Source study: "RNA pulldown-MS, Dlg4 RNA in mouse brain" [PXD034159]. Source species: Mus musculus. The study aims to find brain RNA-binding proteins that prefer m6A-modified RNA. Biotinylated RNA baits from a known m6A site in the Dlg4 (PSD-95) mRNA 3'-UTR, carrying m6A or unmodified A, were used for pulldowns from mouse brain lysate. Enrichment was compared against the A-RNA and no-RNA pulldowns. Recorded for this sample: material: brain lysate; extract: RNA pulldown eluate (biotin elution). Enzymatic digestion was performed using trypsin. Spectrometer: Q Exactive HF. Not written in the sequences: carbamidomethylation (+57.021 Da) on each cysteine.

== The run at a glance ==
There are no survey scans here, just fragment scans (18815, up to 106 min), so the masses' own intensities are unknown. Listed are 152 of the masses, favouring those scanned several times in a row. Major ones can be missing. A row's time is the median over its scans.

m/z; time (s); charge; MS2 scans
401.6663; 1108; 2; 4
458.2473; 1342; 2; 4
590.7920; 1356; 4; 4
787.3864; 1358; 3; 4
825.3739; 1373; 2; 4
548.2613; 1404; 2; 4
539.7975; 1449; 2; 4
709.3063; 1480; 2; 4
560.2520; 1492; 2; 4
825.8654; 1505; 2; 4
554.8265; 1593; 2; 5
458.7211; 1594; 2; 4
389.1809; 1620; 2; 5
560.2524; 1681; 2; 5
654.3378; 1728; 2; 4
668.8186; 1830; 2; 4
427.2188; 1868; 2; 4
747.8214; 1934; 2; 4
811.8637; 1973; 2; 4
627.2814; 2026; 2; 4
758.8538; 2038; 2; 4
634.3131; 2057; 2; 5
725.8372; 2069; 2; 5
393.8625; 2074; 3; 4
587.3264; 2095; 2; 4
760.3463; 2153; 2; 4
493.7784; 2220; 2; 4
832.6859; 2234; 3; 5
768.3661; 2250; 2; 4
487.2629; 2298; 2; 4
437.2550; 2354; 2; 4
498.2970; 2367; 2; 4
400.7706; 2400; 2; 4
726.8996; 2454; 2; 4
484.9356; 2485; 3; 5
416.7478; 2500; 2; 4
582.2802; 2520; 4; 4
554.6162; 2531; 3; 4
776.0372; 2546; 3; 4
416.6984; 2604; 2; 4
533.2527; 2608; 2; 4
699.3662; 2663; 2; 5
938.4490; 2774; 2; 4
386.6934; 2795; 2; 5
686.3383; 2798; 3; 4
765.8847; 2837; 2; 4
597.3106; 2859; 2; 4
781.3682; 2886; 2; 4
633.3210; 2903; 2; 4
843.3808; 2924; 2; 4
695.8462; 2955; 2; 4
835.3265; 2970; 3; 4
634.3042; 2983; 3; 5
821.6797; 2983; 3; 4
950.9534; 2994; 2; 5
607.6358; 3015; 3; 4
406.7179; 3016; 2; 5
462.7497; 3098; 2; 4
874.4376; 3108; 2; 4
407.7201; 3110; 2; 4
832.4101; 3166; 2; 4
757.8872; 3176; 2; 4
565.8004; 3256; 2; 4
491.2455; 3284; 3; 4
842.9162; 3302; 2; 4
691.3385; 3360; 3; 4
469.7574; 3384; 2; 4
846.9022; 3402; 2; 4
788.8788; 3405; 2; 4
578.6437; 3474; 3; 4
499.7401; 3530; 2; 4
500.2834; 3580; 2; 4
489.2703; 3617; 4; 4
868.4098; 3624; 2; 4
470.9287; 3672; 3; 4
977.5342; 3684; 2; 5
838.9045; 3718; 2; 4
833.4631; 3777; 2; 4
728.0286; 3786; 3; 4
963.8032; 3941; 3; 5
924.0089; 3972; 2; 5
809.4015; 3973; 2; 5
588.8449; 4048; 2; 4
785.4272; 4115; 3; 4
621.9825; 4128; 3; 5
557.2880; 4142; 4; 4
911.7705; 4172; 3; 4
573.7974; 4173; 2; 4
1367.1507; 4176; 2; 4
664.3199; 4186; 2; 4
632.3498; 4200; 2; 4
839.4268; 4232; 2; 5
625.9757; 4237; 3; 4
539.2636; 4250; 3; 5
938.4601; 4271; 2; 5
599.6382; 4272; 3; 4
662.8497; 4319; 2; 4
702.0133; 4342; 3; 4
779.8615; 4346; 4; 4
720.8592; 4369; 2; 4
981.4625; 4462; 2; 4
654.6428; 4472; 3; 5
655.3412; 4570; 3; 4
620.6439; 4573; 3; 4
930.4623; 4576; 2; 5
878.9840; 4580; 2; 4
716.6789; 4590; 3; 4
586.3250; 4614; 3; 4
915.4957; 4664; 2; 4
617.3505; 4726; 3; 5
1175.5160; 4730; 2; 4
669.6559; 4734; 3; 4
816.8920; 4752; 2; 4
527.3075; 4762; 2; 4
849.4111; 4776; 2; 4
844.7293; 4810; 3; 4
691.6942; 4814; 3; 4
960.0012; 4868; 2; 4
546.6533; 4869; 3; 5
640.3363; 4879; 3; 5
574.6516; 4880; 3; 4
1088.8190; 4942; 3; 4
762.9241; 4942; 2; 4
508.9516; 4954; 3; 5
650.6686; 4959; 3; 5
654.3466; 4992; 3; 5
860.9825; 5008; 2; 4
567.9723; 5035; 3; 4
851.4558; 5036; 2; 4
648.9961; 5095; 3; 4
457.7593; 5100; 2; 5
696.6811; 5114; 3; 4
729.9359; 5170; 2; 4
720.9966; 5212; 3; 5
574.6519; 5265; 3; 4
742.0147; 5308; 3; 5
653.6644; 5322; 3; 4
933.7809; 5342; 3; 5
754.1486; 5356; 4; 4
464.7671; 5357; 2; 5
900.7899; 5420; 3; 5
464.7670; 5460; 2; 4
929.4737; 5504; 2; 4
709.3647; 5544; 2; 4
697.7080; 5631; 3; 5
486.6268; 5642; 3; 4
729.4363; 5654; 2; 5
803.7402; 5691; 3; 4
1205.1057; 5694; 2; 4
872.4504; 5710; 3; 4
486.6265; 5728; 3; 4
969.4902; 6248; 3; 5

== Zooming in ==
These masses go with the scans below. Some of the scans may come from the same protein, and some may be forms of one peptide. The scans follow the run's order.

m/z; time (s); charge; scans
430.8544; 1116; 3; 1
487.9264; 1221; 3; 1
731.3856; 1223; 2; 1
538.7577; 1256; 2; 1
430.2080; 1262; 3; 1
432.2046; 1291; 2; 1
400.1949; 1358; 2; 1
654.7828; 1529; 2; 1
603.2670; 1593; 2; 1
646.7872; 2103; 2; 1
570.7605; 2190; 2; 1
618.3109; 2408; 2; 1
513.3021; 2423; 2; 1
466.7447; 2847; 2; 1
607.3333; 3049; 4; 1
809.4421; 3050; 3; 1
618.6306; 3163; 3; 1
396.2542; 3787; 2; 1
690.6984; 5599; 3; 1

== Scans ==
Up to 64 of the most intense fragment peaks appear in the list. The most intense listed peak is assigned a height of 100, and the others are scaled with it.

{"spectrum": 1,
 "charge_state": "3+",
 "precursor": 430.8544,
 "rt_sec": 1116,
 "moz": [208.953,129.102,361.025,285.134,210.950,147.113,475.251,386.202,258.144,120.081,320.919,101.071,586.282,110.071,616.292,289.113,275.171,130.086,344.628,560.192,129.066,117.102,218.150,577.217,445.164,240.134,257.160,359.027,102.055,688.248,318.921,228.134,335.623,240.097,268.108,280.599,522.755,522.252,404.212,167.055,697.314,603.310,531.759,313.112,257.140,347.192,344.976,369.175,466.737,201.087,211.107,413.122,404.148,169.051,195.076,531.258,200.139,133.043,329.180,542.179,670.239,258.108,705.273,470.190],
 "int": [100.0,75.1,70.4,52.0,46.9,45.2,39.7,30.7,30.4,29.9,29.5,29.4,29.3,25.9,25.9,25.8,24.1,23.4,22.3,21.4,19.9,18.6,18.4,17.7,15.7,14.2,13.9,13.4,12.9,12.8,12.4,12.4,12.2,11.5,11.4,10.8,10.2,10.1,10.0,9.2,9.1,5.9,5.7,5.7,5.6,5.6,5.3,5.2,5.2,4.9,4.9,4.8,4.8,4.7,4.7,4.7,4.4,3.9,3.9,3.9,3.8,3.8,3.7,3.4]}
Candidate: FHCDQQAEQK
Certainty: secure
Could also be: none in contention
Fragment matches: 147.113 [y1] | 275.171 [y2] | 404.212 [y3] | 475.251 [y4] | 603.310 [y5] | 285.134 [b2] | 445.164 [b3] | 560.192 [b4] | 280.599 [b4^2] | 688.248 [b5] | 344.628 [b5^2] | 129.102 [y1-18] | 130.086 [y1-17] | 257.160 [y2-18] | 258.144 [y2-17] | 386.202 [y3-18] | 586.282 [y5-17] | 542.179 [b4-18] | 670.239 [b5-18] | 335.623 [b5-18^2] | 257.140 [a2] | 413.122 [HCD internal] | 101.071 [imm Q] | 102.055 [imm E] | 110.071 [imm H] | 120.081 [imm F] | 133.043 [imm C(cam)]

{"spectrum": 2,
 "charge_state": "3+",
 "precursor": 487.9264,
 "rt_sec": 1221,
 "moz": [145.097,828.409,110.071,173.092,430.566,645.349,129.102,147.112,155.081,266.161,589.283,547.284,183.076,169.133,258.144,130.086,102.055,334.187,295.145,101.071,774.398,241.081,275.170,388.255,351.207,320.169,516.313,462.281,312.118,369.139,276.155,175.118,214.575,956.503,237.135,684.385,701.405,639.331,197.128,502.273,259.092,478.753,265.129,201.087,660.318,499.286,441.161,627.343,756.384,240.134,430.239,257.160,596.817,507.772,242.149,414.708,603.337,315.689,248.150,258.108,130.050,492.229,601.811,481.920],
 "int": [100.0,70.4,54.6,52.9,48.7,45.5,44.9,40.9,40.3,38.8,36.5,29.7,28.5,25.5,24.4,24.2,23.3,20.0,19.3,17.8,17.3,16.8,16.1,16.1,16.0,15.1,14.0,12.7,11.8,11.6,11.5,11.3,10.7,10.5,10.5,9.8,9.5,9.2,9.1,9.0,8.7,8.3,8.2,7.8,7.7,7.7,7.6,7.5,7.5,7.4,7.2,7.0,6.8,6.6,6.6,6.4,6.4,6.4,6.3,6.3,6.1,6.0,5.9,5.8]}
Candidate: TAPVHKPAAPSEEK
Certainty: secure
Could also be: none in contention
Fragment matches: 147.112 [y1] | 276.155 [y2] | 492.229 [y4] | 589.283 [y5] | 295.145 [y5^2] | 660.318 [y6] | 828.409 [y8] | 414.708 [y8^2] | 956.503 [y9] | 478.753 [y9^2] | 547.284 [y10^2] | 596.817 [y11^2] | 645.349 [y12^2] | 430.566 [y12^3] | 173.092 [b2] | 129.102 [y1-18] | 130.086 [y1-17] | 258.144 [y2-18] | 155.081 [b2-18] | 145.097 [a2] | 242.149 [a3] | 481.920 [precursor-18^3] | 169.133 [PV-28 internal] | 197.128 [PV internal] | 237.135 [VH internal] | 240.134 [PAA internal] | 241.081 [EE-18 internal] | 259.092 [EE internal] | 266.161 [HK internal] | 334.187 [PVH internal] | 462.281 [PVHK internal] | 102.055 [imm E] | 110.071 [imm H]

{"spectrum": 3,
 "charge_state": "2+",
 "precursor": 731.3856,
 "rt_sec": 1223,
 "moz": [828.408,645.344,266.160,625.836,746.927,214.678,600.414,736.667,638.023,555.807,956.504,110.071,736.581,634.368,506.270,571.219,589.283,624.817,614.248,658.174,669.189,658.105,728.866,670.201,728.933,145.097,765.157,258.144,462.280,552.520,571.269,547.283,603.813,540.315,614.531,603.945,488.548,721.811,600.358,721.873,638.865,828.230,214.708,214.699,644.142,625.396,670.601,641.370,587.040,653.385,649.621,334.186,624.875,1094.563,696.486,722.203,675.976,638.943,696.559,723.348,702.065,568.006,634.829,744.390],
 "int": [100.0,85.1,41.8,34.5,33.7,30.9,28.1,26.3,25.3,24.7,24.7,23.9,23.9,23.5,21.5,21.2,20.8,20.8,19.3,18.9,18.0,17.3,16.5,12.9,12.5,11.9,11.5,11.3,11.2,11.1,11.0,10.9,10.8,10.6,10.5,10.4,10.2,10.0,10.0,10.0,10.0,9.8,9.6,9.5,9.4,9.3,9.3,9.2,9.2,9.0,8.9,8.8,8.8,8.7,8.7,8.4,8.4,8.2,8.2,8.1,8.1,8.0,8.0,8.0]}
Same neutral mass as scan 2, at another charge and at about the same time. Recurring here: that scan's y5, y8, y9, y10^2 and y12^2.
Candidate: TAPVHKPAAPSEEK
Certainty: probable
Could also be: none in contention
Fragment matches: 589.283 [y5] | 828.408 [y8] | 956.504 [y9] | 547.283 [y10^2] | 645.344 [y12^2] | 506.270 [b5] | 634.368 [b6] | 258.144 [y2-18] | 571.269 [y5-18] | 145.097 [a2] | 334.186 [PVH internal] | 462.280 [PVHK internal] | 110.071 [imm H]

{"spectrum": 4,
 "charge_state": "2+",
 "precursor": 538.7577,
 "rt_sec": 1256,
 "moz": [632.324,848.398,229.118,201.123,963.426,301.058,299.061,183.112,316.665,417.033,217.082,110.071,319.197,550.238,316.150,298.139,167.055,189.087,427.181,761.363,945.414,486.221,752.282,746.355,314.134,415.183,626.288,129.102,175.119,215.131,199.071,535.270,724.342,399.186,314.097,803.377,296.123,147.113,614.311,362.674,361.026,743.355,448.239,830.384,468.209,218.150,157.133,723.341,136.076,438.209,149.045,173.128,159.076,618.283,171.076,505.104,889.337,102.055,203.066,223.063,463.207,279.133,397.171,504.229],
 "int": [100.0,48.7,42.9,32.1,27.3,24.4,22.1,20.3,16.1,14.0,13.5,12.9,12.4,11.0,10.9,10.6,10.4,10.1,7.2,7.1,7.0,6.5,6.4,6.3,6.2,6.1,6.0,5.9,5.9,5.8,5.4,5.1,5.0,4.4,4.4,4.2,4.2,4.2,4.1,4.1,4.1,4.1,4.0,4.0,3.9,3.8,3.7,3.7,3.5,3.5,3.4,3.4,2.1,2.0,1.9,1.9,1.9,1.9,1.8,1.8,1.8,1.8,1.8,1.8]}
Candidate: LDSEPSETAK
Certainty: secure
Could also be: none in contention
Fragment matches: 147.113 [y1] | 218.150 [y2] | 319.197 [y3] | 448.239 [y4] | 535.270 [y5] | 632.324 [y6] | 316.665 [y6^2] | 761.363 [y7] | 848.398 [y8] | 963.426 [y9] | 229.118 [b2] | 316.150 [b3] | 129.102 [y1-18] | 614.311 [y6-18] | 743.355 [y7-18] | 830.384 [y8-18] | 945.414 [y9-18] | 298.139 [b3-18] | 427.181 [b4-18] | 201.123 [a2] | 189.087 [SE-28 internal] | 199.071 [SE-18 internal] | 203.066 [DS internal] | 217.082 [SE internal] | 296.123 [SEP-18 internal] | 314.134 [SEP internal] | 415.183 [PSET internal] | 486.221 [PSETA internal] | 102.055 [imm E]
Likely also present: DRDYSDHPSGGSYR (3+), giving 175.119 [y1] | 626.288 [y6] | 723.341 [y7] | 752.282 [b6] | 889.337 [b7]

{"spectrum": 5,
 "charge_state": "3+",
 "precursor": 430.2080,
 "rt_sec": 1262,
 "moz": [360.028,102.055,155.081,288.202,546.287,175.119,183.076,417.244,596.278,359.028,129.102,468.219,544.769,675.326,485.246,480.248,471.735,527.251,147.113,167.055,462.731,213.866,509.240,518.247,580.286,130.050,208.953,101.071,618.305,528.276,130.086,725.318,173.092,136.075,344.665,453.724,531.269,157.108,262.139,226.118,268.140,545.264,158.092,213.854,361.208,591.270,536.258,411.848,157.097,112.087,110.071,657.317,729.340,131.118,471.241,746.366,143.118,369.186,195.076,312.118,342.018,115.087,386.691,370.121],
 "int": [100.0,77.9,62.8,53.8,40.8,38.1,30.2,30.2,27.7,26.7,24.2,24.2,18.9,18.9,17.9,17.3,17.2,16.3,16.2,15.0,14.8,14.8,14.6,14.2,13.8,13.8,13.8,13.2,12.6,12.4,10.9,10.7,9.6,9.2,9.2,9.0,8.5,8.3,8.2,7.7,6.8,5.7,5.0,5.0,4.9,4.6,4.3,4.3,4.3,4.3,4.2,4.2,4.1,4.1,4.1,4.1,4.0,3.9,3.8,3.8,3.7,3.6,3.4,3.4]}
Candidate: EAERQEEELR
Certainty: secure
Could also be: none in contention
Fragment matches: 175.119 [y1] | 288.202 [y2] | 417.244 [y3] | 546.287 [y4] | 675.326 [y5] | 480.248 [y7^2] | 544.769 [y8^2] | 580.286 [y9^2] | 157.108 [y1-18] | 158.092 [y1-17] | 528.276 [y4-18] | 657.317 [y5-18] | 471.241 [y7-18^2] | 471.735 [y7-17^2] | 536.258 [y8-17^2] | 183.076 [b2-18] | 312.118 [b3-18] | 468.219 [b4-18] | 596.278 [b5-18] | 725.318 [b6-18] | 102.055 [a1] | 173.092 [a2] | 485.246 [AERQ internal] | 101.071 [imm Q] | 112.087 [imm R-17]

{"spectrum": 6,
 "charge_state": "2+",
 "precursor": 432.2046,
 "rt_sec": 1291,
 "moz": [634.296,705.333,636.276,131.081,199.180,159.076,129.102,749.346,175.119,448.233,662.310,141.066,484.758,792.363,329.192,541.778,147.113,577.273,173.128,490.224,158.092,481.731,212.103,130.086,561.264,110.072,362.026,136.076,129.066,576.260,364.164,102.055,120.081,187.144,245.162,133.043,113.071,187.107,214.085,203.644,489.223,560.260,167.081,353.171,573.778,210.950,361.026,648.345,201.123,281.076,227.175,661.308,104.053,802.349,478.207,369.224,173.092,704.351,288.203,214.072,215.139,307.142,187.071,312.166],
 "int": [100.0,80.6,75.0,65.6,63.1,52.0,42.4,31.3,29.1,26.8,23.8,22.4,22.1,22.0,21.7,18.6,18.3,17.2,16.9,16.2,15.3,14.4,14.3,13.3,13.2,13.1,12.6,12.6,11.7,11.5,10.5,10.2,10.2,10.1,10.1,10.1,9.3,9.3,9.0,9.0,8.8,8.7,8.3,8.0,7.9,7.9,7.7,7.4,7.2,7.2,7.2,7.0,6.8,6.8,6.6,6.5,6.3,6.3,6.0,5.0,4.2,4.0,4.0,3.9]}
Candidate: ASAGECLR
Certainty: secure
Could also be: none in contention
Fragment matches: 175.119 [y1] | 288.203 [y2] | 448.233 [y3] | 577.273 [y4] | 634.296 [y5] | 705.333 [y6] | 353.171 [y6^2] | 792.363 [y7] | 159.076 [b2] | 158.092 [y1-17] | 141.066 [b2-18] | 212.103 [b3-18] | 131.081 [a2] | 129.066 [AG internal] | 187.071 [GE internal] | 102.055 [imm E] | 133.043 [imm C(cam)]

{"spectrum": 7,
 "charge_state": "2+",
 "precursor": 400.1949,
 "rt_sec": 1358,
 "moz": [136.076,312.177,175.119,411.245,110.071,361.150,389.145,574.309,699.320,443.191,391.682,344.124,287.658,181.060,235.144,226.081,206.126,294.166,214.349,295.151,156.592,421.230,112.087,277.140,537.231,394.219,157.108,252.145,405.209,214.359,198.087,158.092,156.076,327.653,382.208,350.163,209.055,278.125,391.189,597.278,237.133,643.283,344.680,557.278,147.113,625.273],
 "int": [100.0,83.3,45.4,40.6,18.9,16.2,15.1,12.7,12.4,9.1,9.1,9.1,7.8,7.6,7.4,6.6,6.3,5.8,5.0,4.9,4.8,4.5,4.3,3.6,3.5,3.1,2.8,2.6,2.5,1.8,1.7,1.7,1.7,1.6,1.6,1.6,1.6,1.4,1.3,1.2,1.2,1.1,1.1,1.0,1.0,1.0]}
Candidate: none found

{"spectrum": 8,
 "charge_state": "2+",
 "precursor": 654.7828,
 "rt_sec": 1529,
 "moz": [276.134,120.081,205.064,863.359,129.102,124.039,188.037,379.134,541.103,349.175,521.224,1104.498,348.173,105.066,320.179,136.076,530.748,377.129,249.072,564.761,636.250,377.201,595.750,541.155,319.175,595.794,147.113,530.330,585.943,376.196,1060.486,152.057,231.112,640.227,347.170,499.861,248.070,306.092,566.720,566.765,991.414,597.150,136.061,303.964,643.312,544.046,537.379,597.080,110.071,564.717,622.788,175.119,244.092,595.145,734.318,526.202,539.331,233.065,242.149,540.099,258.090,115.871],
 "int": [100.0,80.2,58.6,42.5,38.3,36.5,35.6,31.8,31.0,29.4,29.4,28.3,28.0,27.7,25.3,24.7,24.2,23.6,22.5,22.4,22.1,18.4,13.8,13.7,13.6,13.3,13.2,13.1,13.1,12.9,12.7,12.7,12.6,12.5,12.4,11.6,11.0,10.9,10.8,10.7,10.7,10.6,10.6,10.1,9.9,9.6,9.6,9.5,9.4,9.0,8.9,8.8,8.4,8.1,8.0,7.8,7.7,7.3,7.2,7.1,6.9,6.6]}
Candidate: GM[Oxidation]LQEEEEEAK
Certainty: probable
Could also be: none in contention
Fragment matches: 147.113 [y1] | 734.318 [y6] | 863.359 [y7] | 991.414 [y8] | 1104.498 [y9] | 205.064 [b2] | 129.102 [y1-18] | 622.788 [precursor-64^2]

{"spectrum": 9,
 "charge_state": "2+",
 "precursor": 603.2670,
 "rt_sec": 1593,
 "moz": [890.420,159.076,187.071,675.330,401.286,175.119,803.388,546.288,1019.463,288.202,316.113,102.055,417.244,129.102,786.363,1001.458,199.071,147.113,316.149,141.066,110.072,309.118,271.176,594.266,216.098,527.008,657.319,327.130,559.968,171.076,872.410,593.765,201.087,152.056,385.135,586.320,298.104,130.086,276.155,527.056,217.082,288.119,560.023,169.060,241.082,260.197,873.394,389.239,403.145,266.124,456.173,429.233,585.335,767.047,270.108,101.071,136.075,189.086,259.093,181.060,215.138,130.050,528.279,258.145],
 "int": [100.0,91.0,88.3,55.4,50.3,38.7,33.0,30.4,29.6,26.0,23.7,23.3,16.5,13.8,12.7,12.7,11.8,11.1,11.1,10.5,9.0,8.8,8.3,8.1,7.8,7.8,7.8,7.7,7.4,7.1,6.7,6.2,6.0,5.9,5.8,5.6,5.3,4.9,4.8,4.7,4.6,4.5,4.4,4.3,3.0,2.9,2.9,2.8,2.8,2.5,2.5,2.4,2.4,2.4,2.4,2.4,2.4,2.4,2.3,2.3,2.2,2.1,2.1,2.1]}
Candidate: DAESQEEELR
Certainty: secure
Could also be: none in contention
Fragment matches: 175.119 [y1] | 288.202 [y2] | 417.244 [y3] | 546.288 [y4] | 675.330 [y5] | 803.388 [y6] | 890.420 [y7] | 1019.463 [y8] | 187.071 [b2] | 316.113 [b3] | 403.145 [b4] | 271.176 [y2-17] | 528.279 [y4-18] | 657.319 [y5-18] | 786.363 [y6-17] | 872.410 [y7-18] | 873.394 [y7-17] | 1001.458 [y8-18] | 169.060 [b2-18] | 298.104 [b3-18] | 385.135 [b4-18] | 159.076 [a2] | 288.119 [a3] | 594.266 [precursor-18^2] | 189.086 [ES-28 internal] | 199.071 [ES-18 internal] | 201.087 [AE internal] | 216.098 [SQ internal] | 217.082 [ES internal] | 241.082 [EE-18 internal] | 259.093 [EE internal] | 101.071 [imm Q] | 102.055 [imm E]

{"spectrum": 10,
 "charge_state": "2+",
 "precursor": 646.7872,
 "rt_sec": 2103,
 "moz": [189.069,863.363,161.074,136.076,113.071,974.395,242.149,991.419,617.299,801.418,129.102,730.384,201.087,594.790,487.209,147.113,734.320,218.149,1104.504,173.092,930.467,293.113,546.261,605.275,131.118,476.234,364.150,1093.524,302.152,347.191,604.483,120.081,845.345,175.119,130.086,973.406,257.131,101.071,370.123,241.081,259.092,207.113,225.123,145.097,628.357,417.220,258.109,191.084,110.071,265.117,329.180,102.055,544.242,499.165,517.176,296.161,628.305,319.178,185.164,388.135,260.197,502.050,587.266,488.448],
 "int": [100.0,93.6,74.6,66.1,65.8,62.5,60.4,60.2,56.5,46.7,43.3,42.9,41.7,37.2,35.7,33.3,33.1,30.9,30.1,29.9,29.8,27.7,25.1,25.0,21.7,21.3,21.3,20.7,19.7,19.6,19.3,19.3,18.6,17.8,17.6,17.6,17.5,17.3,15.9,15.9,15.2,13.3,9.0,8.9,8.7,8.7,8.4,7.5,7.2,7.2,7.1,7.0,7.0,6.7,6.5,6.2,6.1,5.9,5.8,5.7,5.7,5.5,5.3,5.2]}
Relative to scan 8, this peptide measures about 15.99 Da lighter. Recurring here: that scan's y1, y6, y7, y8 and y9. Moved by the same mass: scan 8's b2 to 189.069.
Candidate: GMLQEEEEEAK
Certainty: secure
Could also be: none in contention
Fragment matches: 147.113 [y1] | 218.149 [y2] | 347.191 [y3] | 476.234 [y4] | 605.275 [y5] | 734.320 [y6] | 863.363 [y7] | 991.419 [y8] | 1104.504 [y9] | 189.069 [b2] | 302.152 [b3] | 129.102 [y1-18] | 130.086 [y1-17] | 329.180 [y3-18] | 587.266 [y5-18] | 845.345 [y7-18] | 973.406 [y8-18] | 974.395 [y8-17] | 487.209 [y8-18^2] | 544.242 [y9-17^2] | 161.074 [a2] | 173.092 [EA-28 internal] | 201.087 [EA internal] | 241.081 [EE-18 internal] | 242.149 [LQ internal] | 258.109 [QE internal] | 259.092 [EE internal] | 370.123 [EEE-18 internal] | 388.135 [EEE internal] | 517.176 [EEEE internal] | 101.071 [imm Q] | 102.055 [imm E]

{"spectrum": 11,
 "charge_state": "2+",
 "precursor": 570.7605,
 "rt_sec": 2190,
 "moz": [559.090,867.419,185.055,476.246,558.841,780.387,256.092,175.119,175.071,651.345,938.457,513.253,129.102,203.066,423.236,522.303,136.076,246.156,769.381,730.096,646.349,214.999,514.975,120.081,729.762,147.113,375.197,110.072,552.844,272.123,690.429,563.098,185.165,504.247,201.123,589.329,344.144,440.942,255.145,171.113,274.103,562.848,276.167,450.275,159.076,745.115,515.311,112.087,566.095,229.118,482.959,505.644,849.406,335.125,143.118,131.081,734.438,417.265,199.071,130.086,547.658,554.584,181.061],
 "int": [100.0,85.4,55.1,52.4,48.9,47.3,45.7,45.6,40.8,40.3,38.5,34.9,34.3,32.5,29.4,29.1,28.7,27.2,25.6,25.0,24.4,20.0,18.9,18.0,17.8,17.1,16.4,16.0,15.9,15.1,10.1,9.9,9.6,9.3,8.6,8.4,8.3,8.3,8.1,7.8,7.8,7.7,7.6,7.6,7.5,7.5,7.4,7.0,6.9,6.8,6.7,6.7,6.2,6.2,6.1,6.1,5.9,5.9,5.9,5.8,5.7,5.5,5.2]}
Candidate: DSASEEVFTR
Certainty: secure
Could also be: none in contention
Fragment matches: 175.119 [y1] | 276.167 [y2] | 423.236 [y3] | 522.303 [y4] | 651.345 [y5] | 780.387 [y6] | 867.419 [y7] | 938.457 [y8] | 513.253 [y9^2] | 203.066 [b2] | 274.103 [b3] | 849.406 [y7-18] | 504.247 [y9-18^2] | 185.055 [b2-18] | 256.092 [b3-18] | 175.071 [a2] | 131.081 [SA-28 internal] | 159.076 [SA internal] | 201.123 [EV-28 internal] | 229.118 [EV internal] | 112.087 [imm R-17] | 120.081 [imm F]

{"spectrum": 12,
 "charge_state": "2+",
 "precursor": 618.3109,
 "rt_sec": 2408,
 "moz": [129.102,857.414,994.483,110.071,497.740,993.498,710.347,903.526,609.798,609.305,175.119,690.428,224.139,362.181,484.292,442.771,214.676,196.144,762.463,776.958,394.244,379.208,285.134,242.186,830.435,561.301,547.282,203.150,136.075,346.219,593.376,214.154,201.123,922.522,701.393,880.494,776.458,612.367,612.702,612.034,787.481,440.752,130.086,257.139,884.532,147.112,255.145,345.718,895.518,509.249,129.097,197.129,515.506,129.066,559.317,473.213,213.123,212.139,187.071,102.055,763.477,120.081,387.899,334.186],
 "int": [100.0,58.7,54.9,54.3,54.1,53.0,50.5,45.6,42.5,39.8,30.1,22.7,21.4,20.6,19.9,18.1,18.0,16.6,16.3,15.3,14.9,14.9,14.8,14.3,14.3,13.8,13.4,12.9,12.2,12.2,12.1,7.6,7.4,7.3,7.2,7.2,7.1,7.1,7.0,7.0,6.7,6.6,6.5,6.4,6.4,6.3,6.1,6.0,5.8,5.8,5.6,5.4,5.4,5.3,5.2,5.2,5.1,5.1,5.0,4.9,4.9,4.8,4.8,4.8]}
Candidate: QLHFYTEAAR
Certainty: secure
Could also be: none in contention
Fragment matches: 175.119 [y1] | 547.282 [y5] | 710.347 [y6] | 857.414 [y7] | 497.740 [y8^2] | 379.208 [b3] | 224.139 [b2-18] | 362.181 [b3-17] | 509.249 [b4-17] | 214.154 [a2] | 609.305 [precursor-18^2] | 609.798 [precursor-17^2] | 257.139 [HF-28 internal] | 285.134 [HF internal] | 102.055 [imm E] | 110.071 [imm H] | 120.081 [imm F] | 136.075 [imm Y]

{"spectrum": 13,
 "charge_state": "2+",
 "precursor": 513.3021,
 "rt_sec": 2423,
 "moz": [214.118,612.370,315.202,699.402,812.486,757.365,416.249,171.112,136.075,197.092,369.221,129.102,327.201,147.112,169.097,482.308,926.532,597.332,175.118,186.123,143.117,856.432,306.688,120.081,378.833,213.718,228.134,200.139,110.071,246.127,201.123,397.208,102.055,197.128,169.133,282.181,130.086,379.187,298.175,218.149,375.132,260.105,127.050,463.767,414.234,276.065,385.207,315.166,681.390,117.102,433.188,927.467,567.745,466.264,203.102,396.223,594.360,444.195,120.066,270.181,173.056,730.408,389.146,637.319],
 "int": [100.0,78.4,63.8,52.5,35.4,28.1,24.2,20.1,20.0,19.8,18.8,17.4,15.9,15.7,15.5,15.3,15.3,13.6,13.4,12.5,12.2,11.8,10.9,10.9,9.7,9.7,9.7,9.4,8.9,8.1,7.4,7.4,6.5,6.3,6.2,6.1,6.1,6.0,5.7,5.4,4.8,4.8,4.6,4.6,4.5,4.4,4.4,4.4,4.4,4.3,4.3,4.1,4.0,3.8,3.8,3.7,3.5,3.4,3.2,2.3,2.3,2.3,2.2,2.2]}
Candidate: VNLSPVTPAK
Certainty: secure
Could also be: none in contention
Fragment matches: 147.112 [y1] | 218.149 [y2] | 315.202 [y3] | 416.249 [y4] | 612.370 [y6] | 306.688 [y6^2] | 699.402 [y7] | 812.486 [y8] | 926.532 [y9] | 463.767 [y9^2] | 214.118 [b2] | 327.201 [b3] | 414.234 [b4] | 129.102 [y1-18] | 130.086 [y1-17] | 200.139 [y2-18] | 201.123 [y2-17] | 298.175 [y3-17] | 594.360 [y6-18] | 681.390 [y7-18] | 197.092 [b2-17] | 396.223 [b4-18] | 397.208 [b4-17] | 186.123 [a2] | 169.097 [PA internal] | 169.133 [PV-28 internal] | 197.128 [PV internal] | 228.134 [NL internal] | 315.166 [NLS internal] | 385.207 [SPVT internal] | 466.264 [PVTPA internal]

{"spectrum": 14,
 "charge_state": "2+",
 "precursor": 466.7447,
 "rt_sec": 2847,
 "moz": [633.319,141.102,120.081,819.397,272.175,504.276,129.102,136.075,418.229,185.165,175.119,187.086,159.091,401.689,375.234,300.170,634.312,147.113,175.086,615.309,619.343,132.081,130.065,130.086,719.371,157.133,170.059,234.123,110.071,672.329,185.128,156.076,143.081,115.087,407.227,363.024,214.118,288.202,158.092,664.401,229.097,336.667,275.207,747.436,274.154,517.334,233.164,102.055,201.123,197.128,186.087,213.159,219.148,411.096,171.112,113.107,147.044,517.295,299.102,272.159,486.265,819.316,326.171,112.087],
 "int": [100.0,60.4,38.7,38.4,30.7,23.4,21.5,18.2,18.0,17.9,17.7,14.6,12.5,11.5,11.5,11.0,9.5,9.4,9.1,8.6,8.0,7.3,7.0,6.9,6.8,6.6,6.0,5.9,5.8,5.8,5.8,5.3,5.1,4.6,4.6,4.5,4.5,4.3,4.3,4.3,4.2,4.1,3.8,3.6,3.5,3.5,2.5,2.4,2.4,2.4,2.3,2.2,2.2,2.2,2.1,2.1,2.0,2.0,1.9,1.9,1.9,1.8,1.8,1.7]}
Candidate: LWEESLR
Certainty: secure
Could also be: none in contention
Fragment matches: 175.119 [y1] | 288.202 [y2] | 375.234 [y3] | 504.276 [y4] | 633.319 [y5] | 819.397 [y6] | 300.170 [b2] | 158.092 [y1-17] | 486.265 [y4-18] | 615.309 [y5-18] | 401.689 [y6-17^2] | 272.175 [a2] | 201.123 [SL internal] | 102.055 [imm E] | 112.087 [imm R-17] | 159.091 [imm W]

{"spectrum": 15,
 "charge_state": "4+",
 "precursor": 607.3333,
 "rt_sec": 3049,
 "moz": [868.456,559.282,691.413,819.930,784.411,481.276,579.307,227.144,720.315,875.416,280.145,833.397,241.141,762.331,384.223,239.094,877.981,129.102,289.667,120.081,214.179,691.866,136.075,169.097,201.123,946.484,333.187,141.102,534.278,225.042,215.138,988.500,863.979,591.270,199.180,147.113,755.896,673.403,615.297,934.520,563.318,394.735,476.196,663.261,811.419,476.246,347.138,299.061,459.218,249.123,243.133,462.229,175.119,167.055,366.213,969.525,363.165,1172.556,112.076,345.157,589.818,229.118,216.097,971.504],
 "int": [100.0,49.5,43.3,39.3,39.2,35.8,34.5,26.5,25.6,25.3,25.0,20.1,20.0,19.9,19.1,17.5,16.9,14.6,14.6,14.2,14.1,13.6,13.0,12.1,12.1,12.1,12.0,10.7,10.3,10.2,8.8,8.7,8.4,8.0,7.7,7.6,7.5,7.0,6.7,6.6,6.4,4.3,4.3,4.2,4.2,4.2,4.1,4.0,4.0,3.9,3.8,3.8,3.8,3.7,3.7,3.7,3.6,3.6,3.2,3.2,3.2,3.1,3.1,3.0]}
Candidate: KPASPPLPAGQQERPSLIPETGR
Certainty: secure
Could also be: none in contention
Fragment matches: 175.119 [y1] | 333.187 [y3] | 462.229 [y4] | 559.282 [y5] | 280.145 [y5^2] | 969.525 [y9] | 563.318 [y10^2] | 691.866 [y12^2] | 755.896 [y13^2] | 784.411 [y14^2] | 819.930 [y15^2] | 868.456 [y16^2] | 579.307 [y16^3] | 384.223 [b4] | 481.276 [b5] | 241.141 [b5^2] | 289.667 [b6^2] | 691.413 [b7] | 394.735 [b8^2] | 877.981 [b17^2] | 934.520 [b18^2] | 811.419 [y15-17^2] | 366.213 [b4-18] | 673.403 [b7-18] | 141.102 [PA-28 internal] | 169.097 [PA internal] | 201.123 [SL internal]
Likely also present: KM[Oxidation]EEEVLLLEDQNSK (3+), giving 147.113 [y1] | 476.246 [y4] | 591.270 [y5] | 663.261 [b5] | 720.315 [y6] | 762.331 [b6] | 833.397 [y7] | 875.416 [b7] | 946.484 [y8] | 988.500 [b8]

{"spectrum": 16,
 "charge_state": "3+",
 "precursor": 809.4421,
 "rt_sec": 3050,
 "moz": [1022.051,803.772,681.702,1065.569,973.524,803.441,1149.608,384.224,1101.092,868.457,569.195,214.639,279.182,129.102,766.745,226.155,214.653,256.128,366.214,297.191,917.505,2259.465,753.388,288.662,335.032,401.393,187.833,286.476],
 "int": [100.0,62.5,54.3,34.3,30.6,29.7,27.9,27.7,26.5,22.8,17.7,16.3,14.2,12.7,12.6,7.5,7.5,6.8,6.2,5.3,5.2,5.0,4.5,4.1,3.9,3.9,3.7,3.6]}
Candidate: KPASPPLPAGQQERPSLIPETGR
Certainty: probable
Could also be: none in contention
Fragment matches: 868.457 [y16^2] | 973.524 [y18^2] | 1022.051 [y19^2] | 1065.569 [y20^2] | 1101.092 [y21^2] | 1149.608 [y22^2] | 766.745 [y22^3] | 226.155 [b2] | 297.191 [b3] | 384.224 [b4] | 279.182 [b3-18] | 366.214 [b4-18] | 803.441 [precursor-18^3] | 803.772 [precursor-17^3] | 256.128 [PAS internal]

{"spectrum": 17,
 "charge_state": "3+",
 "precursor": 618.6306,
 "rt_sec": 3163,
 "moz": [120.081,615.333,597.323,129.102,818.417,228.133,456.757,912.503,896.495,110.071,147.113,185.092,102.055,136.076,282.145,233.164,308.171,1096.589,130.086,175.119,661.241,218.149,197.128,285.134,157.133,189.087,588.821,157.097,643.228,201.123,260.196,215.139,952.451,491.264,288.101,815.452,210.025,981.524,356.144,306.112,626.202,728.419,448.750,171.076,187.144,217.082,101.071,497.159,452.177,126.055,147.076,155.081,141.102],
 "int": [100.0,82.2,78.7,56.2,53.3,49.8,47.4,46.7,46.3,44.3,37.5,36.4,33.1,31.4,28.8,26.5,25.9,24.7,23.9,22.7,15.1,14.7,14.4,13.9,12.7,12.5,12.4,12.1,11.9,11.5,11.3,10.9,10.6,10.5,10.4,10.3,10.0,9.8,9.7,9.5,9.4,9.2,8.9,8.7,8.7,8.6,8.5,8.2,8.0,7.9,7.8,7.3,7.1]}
Candidate: ESSDNQPPSPSLPEELK
Certainty: secure
Could also be: none in contention
Fragment matches: 147.113 [y1] | 260.196 [y2] | 615.333 [y5] | 308.171 [y5^2] | 728.419 [y6] | 815.452 [y7] | 912.503 [y8] | 456.757 [y8^2] | 1096.589 [y10] | 597.323 [y11^2] | 217.082 [b2] | 661.241 [b6] | 129.102 [y1-18] | 130.086 [y1-17] | 981.524 [y9-18] | 491.264 [y9-18^2] | 643.228 [b6-18] | 102.055 [a1] | 189.087 [a2] | 157.097 [PS-28 internal] | 185.092 [PS internal] | 201.123 [SL internal] | 282.145 [PPS internal] | 356.144 [PEE internal] | 101.071 [imm Q]

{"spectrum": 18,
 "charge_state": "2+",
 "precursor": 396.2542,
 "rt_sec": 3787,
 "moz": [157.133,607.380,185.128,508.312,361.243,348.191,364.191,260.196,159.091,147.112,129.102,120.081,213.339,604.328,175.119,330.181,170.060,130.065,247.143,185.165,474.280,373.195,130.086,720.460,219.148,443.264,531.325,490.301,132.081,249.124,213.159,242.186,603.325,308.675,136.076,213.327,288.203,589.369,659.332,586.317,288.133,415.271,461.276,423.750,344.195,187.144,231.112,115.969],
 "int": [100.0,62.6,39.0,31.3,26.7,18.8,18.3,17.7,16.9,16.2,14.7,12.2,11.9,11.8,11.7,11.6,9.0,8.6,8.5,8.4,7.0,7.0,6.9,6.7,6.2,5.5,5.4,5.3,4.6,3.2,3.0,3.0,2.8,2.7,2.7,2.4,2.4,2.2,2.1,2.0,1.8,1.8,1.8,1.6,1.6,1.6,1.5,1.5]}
Candidate: ALVFTLK
Certainty: secure
Could also be: none in contention
Fragment matches: 147.112 [y1] | 260.196 [y2] | 361.243 [y3] | 508.312 [y4] | 607.380 [y5] | 720.460 [y6] | 185.128 [b2] | 129.102 [y1-18] | 130.086 [y1-17] | 242.186 [y2-18] | 490.301 [y4-18] | 589.369 [y5-18] | 157.133 [a2] | 185.165 [LV-28 internal] | 213.159 [LV internal] | 219.148 [VF-28 internal] | 231.112 [FT-18 internal] | 247.143 [VF internal] | 249.124 [FT internal] | 330.181 [VFT-18 internal] | 348.191 [VFT internal] | 461.276 [LVFT internal] | 120.081 [imm F]

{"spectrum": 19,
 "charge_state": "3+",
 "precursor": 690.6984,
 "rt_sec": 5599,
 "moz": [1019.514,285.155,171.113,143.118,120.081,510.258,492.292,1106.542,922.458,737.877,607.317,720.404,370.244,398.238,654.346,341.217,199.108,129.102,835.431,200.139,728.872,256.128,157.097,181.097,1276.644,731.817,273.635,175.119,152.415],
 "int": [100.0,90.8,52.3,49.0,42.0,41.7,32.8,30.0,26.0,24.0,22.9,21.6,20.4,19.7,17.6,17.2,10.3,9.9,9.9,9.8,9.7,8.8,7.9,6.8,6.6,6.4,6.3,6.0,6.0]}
Candidate: GINLPTPTGLSPSDLDAFVR
Certainty: secure
Could also be: none in contention
Fragment matches: 175.119 [y1] | 492.292 [y4] | 607.317 [y5] | 720.404 [y6] | 835.431 [y7] | 922.458 [y8] | 1019.514 [y9] | 510.258 [y9^2] | 1106.542 [y10] | 1276.644 [y12] | 737.877 [y14^2] | 171.113 [b2] | 285.155 [b3] | 398.238 [b4] | 728.872 [y14-18^2] | 143.118 [a2] | 370.244 [a4] | 181.097 [PT-18 internal] | 199.108 [PT internal] | 256.128 [PTG internal] | 341.217 [INL internal] | 120.081 [imm F]

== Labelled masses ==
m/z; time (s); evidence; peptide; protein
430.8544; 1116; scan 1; FHCDQQAEQK; Cracd
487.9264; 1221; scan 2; TAPVHKPAAPSEEK; Cracd
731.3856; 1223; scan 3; TAPVHKPAAPSEEK; Cracd
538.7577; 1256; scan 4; LDSEPSETAK; Cracd
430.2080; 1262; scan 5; EAERQEEELR; Cracd
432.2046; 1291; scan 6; ASAGECLR; Srpk2
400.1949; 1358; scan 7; not assigned; -
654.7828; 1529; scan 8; GM[Oxidation]LQEEEEEAK; Cracd
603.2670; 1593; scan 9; DAESQEEELR; Cracd
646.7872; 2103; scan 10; GMLQEEEEEAK; Cracd
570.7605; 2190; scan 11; DSASEEVFTR; Ube3c
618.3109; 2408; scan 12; QLHFYTEAAR; Cc2d1a
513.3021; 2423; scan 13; VNLSPVTPAK; Cracd
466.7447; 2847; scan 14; LWEESLR; Cracd
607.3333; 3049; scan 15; KPASPPLPAGQQERPSLIPETGR; Cracd
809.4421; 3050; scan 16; KPASPPLPAGQQERPSLIPETGR; Cracd
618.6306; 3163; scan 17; ESSDNQPPSPSLPEELK; Cracd
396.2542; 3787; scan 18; ALVFTLK; Tceanc2
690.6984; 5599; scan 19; GINLPTPTGLSPSDLDAFVR; Cc2d1a

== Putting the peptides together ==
- Scans 1, 2, 3, 4, 5, 8, 9, 10, 13, 14, 15, 16 and 17: 10 peptides of Capping protein-inhibiting regulator of actin dynamics (Cracd, Q5PR69). These scans cover residues 260-266, 413-422, 437-446, 462-472, 633-642, 919-928, 1058-1084, 1097-1119 and 1199-1212 of its 1291 residues.
- Scans 12 and 19: 2 peptides of Coiled-coil and C2 domain-containing protein 1A (Cc2d1a, Q8K1A6). These scans cover residues 657-676 and 904-913 of its 943 residues.